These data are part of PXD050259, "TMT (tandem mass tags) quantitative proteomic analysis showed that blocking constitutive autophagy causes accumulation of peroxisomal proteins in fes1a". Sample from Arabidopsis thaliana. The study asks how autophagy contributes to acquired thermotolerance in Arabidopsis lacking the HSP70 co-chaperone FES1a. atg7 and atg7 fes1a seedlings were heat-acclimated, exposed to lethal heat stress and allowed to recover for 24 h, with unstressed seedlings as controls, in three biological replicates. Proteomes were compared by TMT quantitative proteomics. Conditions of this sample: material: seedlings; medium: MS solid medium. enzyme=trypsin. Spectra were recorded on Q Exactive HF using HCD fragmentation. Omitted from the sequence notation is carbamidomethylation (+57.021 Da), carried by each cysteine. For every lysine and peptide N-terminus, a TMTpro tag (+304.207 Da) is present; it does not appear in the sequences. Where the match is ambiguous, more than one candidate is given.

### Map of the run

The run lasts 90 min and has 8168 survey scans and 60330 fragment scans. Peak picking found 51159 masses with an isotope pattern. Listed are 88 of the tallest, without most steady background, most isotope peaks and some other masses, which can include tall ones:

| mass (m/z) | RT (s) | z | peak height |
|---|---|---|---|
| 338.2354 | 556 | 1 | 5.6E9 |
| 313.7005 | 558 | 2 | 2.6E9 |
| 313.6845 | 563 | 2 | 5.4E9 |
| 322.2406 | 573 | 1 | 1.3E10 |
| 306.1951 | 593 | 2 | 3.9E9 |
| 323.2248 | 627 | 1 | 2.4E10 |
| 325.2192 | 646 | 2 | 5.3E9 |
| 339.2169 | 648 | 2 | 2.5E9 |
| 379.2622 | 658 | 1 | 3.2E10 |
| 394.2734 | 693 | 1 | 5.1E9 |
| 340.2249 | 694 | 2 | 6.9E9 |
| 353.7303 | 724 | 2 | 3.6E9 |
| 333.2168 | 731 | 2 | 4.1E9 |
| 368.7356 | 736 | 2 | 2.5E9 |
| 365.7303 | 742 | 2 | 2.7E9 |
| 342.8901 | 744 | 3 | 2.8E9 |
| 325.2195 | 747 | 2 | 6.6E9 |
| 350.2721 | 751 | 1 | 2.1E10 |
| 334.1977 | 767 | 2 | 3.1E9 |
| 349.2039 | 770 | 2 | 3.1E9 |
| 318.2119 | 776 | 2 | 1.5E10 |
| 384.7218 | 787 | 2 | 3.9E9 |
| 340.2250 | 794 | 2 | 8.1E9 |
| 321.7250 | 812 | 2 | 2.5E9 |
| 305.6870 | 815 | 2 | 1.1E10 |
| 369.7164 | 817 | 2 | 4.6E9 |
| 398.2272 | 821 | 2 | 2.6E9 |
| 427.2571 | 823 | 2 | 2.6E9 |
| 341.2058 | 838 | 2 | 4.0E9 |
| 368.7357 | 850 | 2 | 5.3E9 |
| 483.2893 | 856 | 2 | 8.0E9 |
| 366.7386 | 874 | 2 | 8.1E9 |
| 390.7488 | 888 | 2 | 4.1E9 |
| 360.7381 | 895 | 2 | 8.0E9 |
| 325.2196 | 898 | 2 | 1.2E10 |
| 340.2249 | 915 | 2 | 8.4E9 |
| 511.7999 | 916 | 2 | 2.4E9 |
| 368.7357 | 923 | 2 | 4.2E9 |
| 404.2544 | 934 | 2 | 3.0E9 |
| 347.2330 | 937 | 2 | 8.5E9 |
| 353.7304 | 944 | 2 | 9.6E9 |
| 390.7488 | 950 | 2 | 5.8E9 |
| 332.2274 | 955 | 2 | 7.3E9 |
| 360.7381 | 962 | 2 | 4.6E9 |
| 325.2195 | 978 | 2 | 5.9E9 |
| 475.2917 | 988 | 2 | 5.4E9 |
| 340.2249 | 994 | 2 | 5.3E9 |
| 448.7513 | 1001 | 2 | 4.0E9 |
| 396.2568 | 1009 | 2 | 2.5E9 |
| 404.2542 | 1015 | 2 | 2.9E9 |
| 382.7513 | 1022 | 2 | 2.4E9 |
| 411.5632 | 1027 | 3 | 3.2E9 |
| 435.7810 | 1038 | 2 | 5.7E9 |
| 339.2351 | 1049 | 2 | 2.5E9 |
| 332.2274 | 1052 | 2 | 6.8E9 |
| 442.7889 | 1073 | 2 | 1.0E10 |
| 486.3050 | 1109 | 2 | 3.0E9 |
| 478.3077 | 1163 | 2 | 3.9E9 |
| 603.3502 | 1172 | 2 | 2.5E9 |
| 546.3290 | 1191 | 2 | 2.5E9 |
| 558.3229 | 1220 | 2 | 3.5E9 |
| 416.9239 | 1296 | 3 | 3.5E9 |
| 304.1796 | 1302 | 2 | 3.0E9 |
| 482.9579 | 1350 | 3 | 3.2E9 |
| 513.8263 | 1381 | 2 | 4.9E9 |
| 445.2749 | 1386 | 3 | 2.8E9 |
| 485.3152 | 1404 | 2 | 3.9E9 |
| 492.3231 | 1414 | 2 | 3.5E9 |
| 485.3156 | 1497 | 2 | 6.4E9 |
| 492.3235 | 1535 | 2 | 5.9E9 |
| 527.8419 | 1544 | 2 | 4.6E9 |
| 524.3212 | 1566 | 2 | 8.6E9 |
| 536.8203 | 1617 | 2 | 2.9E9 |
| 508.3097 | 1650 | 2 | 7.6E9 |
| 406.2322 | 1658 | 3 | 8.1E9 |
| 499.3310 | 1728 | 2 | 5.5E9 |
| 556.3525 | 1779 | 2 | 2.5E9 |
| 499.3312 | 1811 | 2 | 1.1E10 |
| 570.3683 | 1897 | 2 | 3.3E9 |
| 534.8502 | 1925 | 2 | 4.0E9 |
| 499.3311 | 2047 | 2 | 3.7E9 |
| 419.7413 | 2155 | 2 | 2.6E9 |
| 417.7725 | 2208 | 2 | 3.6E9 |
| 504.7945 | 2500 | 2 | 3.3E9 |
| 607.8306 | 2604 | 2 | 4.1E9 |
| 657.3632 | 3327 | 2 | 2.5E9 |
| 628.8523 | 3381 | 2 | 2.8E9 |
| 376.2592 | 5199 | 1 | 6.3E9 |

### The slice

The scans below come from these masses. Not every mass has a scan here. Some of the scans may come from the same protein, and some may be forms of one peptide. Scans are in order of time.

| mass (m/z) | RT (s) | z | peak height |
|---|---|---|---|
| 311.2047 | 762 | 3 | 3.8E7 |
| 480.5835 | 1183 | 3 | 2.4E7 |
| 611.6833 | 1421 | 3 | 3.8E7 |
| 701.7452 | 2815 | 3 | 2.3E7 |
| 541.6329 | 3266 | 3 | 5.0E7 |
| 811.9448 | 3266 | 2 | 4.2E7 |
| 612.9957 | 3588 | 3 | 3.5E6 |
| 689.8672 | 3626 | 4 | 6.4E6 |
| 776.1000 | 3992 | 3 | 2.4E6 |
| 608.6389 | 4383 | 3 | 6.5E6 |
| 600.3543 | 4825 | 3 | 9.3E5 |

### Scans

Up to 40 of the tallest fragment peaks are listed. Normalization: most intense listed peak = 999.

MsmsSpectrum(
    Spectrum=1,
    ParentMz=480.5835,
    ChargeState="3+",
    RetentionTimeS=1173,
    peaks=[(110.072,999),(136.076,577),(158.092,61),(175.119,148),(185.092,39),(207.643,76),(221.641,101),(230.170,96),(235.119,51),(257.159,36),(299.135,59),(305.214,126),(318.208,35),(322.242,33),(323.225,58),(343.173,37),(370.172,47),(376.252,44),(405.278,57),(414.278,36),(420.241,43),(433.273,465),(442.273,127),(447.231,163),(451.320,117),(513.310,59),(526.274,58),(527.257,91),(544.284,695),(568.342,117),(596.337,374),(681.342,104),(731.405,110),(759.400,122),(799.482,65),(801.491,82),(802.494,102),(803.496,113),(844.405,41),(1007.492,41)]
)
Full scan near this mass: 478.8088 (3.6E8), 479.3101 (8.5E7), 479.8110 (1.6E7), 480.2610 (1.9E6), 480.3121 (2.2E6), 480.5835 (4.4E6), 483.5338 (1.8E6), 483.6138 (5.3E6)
Peak assignments: 175.119 (y1 +R) | 447.231 (y4 +SNA) | 544.284 (y5 +P) | 681.342 (y6 +H) | 844.405 (y7 +Y) | 433.273 (b1 +Q) | 596.337 (b2 +Y) | 759.400 (b3 +Y) | 158.092 (y1-NH3) | 343.173 (y3-NH3) | 526.274 (y5-H2O) | 527.257 (y5-NH3) | 405.278 (a1) | 568.342 (a2) | 731.405 (a3) | 185.092 (internal-PS) | 235.119 (internal-HP) | 299.135 (internal-PSN) | 370.172 (internal-PSNA) | 110.072 (H immonium) | 136.076 (Y immonium) | 305.214 (whole tag)
Peptide matches:
- QYYHPSNAR (almost certain, 99%)

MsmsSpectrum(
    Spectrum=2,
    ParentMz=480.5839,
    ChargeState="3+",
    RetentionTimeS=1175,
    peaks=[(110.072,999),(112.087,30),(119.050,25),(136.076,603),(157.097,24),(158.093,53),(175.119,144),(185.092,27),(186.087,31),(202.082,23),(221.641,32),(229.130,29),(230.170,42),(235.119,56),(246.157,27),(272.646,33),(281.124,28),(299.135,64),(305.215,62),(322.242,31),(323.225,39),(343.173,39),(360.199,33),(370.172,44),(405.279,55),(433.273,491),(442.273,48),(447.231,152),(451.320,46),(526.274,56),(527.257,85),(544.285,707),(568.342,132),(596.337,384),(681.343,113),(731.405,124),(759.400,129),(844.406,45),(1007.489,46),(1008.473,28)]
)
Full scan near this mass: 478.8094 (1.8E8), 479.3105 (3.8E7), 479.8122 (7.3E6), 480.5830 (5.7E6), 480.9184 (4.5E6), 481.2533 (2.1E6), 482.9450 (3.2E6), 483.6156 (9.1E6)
Same precursor as scan 1 and at about the same time. Shared peaks include scan 1's b1, b2, b3, y1, y4, y5, y6 and y7.
Peak assignments: 175.119 (y1 +R) | 246.157 (y2 +A) | 360.199 (y3 +N) | 447.231 (y4 +S) | 544.285 (y5 +P) | 272.646 (y5++) | 681.343 (y6 +H) | 844.406 (y7 +Y) | 433.273 (b1 +Q) | 596.337 (b2 +Y) | 759.400 (b3 +Y) | 158.093 (y1-NH3) | 229.130 (y2-NH3) | 343.173 (y3-NH3) | 526.274 (y5-H2O) | 527.257 (y5-NH3) | 405.279 (a1) | 568.342 (a2) | 731.405 (a3) | 157.097 (internal-PS-CO) | 185.092 (internal-PS) | 186.087 (internal-NA) | 202.082 (internal-SN) | 235.119 (internal-HP) | 281.124 (internal-PSN-H2O) | 299.135 (internal-PSN) | 370.172 (internal-PSNA) | 110.072 (H immonium) | 112.087 (R-NH3 immonium) | 136.076 (Y immonium) | 305.215 (whole tag)
Peptide matches:
- QYYHPSNAR (almost certain, 99%)

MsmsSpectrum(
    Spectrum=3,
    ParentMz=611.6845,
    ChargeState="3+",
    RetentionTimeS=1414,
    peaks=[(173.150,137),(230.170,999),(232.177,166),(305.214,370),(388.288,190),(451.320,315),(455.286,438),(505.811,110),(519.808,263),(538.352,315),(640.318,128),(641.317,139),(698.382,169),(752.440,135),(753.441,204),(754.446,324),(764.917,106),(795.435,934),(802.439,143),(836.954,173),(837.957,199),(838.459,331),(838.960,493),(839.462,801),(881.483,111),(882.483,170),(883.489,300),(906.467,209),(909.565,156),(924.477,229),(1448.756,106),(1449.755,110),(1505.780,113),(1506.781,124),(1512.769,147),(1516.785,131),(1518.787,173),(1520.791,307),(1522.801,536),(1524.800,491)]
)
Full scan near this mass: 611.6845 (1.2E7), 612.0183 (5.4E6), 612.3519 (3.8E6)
Peak assignments: 451.320 (y1 +K) | 538.352 (y2 +S) | 698.382 (y3 +C) | 795.435 (y4 +P) | 924.477 (y5 +E) | 909.565 (b3 +GKD) | 455.286 (b3++) | 519.808 (b4++ +E) | 906.467 (y5-H2O) | 305.214 (whole tag)
Peptide matches:
- GKDEPCSK (almost certain, 99%)

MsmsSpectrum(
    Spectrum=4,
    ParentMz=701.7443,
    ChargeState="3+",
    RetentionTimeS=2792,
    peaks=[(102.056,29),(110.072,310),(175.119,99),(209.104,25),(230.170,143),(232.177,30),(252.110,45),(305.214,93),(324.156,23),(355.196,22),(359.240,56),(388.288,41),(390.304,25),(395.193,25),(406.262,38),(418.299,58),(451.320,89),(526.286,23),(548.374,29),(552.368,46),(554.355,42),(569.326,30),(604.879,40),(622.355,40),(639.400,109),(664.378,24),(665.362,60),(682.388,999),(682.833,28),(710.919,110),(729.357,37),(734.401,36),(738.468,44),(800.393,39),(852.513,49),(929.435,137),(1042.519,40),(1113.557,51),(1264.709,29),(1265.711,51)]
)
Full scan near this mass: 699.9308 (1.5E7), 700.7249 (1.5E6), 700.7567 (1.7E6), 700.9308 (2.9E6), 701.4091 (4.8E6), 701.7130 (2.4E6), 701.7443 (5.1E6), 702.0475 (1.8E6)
Peak assignments: 175.119 (y1 +R) | 359.240 (y3 +AL) | 682.388 (y6 +PPE) | 418.299 (b1 +L) | 554.355 (b4++ +KQE) | 604.879 (b5++ +T) | 710.919 (b7++ +PD) | 664.378 (y6-H2O) | 665.362 (y6-NH3) | 390.304 (a1) | 324.156 (internal-PPE) | 395.193 (internal-PPEA) | 102.056 (E immonium) | 305.214 (whole tag)
Peptide matches:
- LKQETPDPPEALR selected as M+1 (almost certain, 99%)

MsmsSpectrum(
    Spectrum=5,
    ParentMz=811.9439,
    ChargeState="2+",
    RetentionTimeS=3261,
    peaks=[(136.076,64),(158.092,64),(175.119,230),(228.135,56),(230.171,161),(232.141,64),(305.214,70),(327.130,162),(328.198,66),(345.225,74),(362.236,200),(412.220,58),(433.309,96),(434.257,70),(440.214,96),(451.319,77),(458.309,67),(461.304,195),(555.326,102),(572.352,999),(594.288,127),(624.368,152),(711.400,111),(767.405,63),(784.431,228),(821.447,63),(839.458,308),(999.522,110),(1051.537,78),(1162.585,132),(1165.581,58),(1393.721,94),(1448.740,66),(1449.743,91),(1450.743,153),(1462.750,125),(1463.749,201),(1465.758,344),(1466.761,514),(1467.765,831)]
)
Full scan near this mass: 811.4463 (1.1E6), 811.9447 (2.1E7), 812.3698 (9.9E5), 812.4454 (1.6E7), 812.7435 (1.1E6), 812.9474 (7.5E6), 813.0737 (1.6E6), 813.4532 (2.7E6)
Peak assignments: 175.119 (y1 +R) | 232.141 (y2 +G) | 345.225 (y3 +L) | 458.309 (y4 +I) | 572.352 (y5 +N) | 784.431 (y7 +PD) | 999.522 (y9 +SQ) | 1162.585 (y10 +Y) | 362.236 (b1 +G) | 461.304 (b2 +V) | 624.368 (b3 +Y) | 711.400 (b4 +S) | 839.458 (b5 +Q) | 1051.537 (b7 +PD) | 1165.581 (b8 +N) | 158.092 (y1-NH3) | 328.198 (y3-NH3) | 555.326 (y5-NH3) | 767.405 (y7-NH3) | 821.447 (b5-H2O) | 433.309 (a2) | 228.135 (internal-NI) | 327.130 (internal-PDN) | 440.214 (internal-PDNI) | 136.076 (Y immonium) | 305.214 (whole tag)
Peptide matches:
- GVYSQPDNILGR (almost certain, 99%)

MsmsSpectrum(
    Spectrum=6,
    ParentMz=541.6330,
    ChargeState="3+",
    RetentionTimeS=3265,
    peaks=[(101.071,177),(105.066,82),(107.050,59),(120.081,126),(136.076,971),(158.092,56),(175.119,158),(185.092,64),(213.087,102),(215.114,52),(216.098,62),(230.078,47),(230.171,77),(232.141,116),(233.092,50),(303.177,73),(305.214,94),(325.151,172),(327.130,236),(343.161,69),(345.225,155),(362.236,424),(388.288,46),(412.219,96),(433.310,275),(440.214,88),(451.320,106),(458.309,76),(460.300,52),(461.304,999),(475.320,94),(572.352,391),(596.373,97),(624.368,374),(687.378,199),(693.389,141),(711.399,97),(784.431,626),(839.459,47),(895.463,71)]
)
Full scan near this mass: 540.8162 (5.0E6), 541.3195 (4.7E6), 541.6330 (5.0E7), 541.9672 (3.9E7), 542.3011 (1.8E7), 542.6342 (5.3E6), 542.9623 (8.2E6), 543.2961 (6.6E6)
Same neutral mass as scan 5, in a different charge state and at about the same time. Recurring here: scan 5's b4, b5, y1, y2, y3, y4, y5 and y7.
Peak assignments: 175.119 (y1 +R) | 232.141 (y2 +G) | 345.225 (y3 +L) | 458.309 (y4 +I) | 572.352 (y5 +N) | 687.378 (y6 +D) | 784.431 (y7 +P) | 362.236 (b1 +G) | 461.304 (b2 +V) | 624.368 (b3 +Y) | 711.399 (b4 +S) | 839.459 (b5 +Q) | 158.092 (y1-NH3) | 215.114 (y2-NH3) | 895.463 (y8-NH3) | 693.389 (b4-H2O) | 433.310 (a2) | 596.373 (a3) | 185.092 (internal-PD-CO) | 213.087 (internal-PD) | 216.098 (internal-SQ) | 230.078 (internal-DN) | 327.130 (internal-PDN) | 343.161 (internal-DNI) | 440.214 (internal-PDNI) | 101.071 (Q immonium) | 136.076 (Y immonium) | 305.214 (whole tag)
Peptide matches:
- GVYSQPDNILGR (almost certain, 99%)

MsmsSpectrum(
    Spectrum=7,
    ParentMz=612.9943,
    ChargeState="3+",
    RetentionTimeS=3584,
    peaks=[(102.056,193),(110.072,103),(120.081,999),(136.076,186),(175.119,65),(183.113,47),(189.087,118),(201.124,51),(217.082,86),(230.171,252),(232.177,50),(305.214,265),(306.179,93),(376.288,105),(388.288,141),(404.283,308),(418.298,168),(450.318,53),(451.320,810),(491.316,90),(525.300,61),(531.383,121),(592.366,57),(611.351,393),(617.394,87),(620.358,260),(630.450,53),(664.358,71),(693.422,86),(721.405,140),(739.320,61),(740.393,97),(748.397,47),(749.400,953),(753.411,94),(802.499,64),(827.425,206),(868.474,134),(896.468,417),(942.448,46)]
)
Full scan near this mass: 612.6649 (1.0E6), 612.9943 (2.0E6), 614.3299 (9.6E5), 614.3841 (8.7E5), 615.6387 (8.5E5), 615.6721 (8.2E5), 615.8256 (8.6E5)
Peak assignments: 451.320 (y1 +K) | 611.351 (y2 +C) | 306.179 (y2++) | 740.393 (y3 +E) | 827.425 (y4 +S) | 404.283 (b1 +V) | 491.316 (b2 +S) | 620.358 (b3 +E) | 749.400 (b4 +E) | 896.468 (b5 +F) | 376.288 (a1) | 592.366 (a3) | 721.405 (a4) | 868.474 (a5) | 183.113 (internal-IS-H2O) | 189.087 (internal-SE-CO) | 201.124 (internal-IS) | 217.082 (internal-SE) | 102.056 (E immonium) | 120.081 (F immonium) | 305.214 (whole tag)
Peptide matches:
- VSEEFISECK selected as M+1 (almost certain, 99%)

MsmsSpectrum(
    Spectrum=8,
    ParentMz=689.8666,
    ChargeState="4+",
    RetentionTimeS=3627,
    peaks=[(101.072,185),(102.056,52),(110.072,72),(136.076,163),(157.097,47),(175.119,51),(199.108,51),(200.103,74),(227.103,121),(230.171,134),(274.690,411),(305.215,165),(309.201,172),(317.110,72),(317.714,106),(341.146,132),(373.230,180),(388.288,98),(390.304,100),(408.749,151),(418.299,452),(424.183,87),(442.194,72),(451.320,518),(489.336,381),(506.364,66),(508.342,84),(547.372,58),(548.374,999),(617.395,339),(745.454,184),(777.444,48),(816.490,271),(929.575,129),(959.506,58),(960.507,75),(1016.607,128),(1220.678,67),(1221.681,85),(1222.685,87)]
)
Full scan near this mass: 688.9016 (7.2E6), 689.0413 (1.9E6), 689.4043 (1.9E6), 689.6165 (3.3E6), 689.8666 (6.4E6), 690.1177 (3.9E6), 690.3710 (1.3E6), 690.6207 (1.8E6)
Peak assignments: 451.320 (y1 +K) | 548.374 (y2 +P) | 274.690 (y2++) | 777.444 (y5 +GGD) | 418.299 (b1 +I) | 489.336 (b2 +A) | 617.395 (b3 +Q) | 745.454 (b4 +Q) | 816.490 (b5 +A) | 929.575 (b6 +L) | 1016.607 (b7 +S) | 390.304 (a1) | 157.097 (internal-GV) | 199.108 (internal-PE-CO) | 200.103 (internal-AQ) | 227.103 (internal-PE) | 317.110 (internal-DSGG) | 341.146 (internal-PEN) | 442.194 (internal-PENT) | 101.072 (Q immonium) | 102.056 (E immonium) | 136.076 (Y immonium) | 305.215 (whole tag)
Peptide matches:
- IAQQALSPENTYGVDSGGDPK selected as M+1 (highly likely, 95%)

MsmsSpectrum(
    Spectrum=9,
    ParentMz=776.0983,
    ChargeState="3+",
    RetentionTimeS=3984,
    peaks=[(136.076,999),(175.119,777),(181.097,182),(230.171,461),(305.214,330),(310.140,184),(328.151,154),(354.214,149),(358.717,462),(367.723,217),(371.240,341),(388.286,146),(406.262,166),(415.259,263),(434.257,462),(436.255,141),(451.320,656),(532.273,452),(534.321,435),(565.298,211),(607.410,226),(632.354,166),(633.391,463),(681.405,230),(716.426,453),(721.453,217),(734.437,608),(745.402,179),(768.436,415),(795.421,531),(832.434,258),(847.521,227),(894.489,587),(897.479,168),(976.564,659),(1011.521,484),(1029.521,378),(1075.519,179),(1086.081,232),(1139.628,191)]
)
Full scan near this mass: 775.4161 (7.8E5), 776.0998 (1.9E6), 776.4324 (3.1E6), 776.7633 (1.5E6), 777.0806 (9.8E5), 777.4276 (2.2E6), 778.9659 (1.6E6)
Peak assignments: 451.320 (y1 +K) | 607.410 (y3 +GV) | 721.453 (y4 +N) | 434.257 (b1 +E) | 632.354 (b3 +PT) | 795.421 (b4 +Y) | 894.489 (b5 +V) | 406.262 (a1) | 310.140 (internal-PTE-H2O) | 328.151 (internal-PTE) | 136.076 (Y immonium) | 305.214 (whole tag)
Peptide matches:
- EPTYVPTEVGDINGVK (highly likely, 90%)
Probable co-eluting peptide: TQVTIEYINESGAM[+15.9949]VPVR, 3+, precursor 776.41. Ions: 175.119 (y1) | 371.240 (y3) | 534.321 (b2) | 633.391 (b3) | 734.437 (b4) | 745.402 (y7) | 832.434 (y8) | 847.521 (b5) | 976.564 (b6) | 1075.519 (y10) | 1139.628 (b7)

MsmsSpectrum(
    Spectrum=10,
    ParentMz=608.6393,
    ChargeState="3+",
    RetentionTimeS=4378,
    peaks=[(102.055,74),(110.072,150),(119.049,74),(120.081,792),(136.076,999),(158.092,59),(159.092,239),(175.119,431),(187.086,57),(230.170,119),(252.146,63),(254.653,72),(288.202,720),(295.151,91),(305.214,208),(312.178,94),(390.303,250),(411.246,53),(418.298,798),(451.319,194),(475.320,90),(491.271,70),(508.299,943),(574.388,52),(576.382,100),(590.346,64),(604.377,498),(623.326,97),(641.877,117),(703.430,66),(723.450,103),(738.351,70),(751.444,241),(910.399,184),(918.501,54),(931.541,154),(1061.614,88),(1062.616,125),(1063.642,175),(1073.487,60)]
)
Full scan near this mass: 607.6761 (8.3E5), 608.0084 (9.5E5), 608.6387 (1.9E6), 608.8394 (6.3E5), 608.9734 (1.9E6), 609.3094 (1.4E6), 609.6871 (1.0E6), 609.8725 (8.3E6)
Peak assignments: 175.119 (y1 +R) | 312.178 (y2 +H) | 411.246 (y3 +V) | 508.299 (y4 +P) | 254.653 (y4++) | 623.326 (y5 +D) | 738.351 (y6 +D) | 910.399 (y8 +GD) | 418.298 (b1 +I) | 604.377 (b2 +W) | 751.444 (b3 +F) | 158.092 (y1-NH3) | 295.151 (y2-NH3) | 491.271 (y4-NH3) | 390.303 (a1) | 576.382 (a2) | 723.450 (a3) | 110.072 (H immonium) | 120.081 (F immonium) | 136.076 (Y immonium) | 159.092 (W immonium) | 305.214 (whole tag)
Peptide matches:
- IWFYGDDDPVHR (almost certain, 99%)

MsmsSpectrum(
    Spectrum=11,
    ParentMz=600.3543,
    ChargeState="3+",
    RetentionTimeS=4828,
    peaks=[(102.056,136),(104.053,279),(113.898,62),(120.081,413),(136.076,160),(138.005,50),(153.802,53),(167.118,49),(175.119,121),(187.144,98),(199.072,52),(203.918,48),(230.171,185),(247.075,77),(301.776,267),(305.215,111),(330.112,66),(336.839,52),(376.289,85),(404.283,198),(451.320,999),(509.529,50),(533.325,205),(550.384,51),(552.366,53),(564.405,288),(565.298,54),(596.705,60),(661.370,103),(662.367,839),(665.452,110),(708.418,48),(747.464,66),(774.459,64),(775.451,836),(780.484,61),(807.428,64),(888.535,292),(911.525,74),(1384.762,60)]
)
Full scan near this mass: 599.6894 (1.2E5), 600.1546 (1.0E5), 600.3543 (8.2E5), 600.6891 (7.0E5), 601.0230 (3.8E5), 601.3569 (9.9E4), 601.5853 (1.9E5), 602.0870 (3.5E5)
Peak assignments: 451.320 (y1 +K) | 564.405 (y2 +L) | 665.452 (y3 +T) | 780.484 (y4 +D) | 911.525 (y5 +M) | 404.283 (b1 +V) | 533.325 (b2 +E) | 662.367 (b3 +E) | 775.451 (b4 +L) | 888.535 (b5 +I) | 376.289 (a1) | 247.075 (internal-MD) | 102.056 (E immonium) | 104.053 (M immonium) | 305.215 (whole tag)
Peptide matches:
- VEELIMDTLK (almost certain, 99%)

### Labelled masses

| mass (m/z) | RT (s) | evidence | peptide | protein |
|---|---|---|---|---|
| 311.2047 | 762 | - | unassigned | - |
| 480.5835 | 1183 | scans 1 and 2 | QYYHPSNAR | PREP1 (or a close relative) |
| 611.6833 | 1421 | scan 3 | GKDEPCSK | PREP1 |
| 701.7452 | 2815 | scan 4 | LKQETPDPPEALR selected as M+1 | PREP1 |
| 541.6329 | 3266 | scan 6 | GVYSQPDNILGR | PREP1 (or a close relative) |
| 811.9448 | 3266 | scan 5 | GVYSQPDNILGR | PREP1 (or a close relative) |
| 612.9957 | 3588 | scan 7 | VSEEFISECK selected as M+1 | PREP1 (or a close relative) |
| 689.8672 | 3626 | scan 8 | IAQQALSPENTYGVDSGGDPK selected as M+1 | PREP1 |
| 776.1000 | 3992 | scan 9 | EPTYVPTEVGDINGVK | PREP1 |
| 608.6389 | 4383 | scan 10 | IWFYGDDDPVHR | PREP1 (or a close relative) |
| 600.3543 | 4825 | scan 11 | VEELIMDTLK | PREP1 |

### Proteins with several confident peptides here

- Scans 1, 2, 3, 4, 5, 6, 7, 8, 9, 10 and 11: 9 peptides of Presequence protease 1, chloroplastic/mitochondrial (PREP1, Q9LJL3). These scans cover residues 110-119, 265-297, 313-333, 461-470, 608-620, 633-648 and 721-728 of its 1080 residues. 4 of the peptides could also come from a close relative.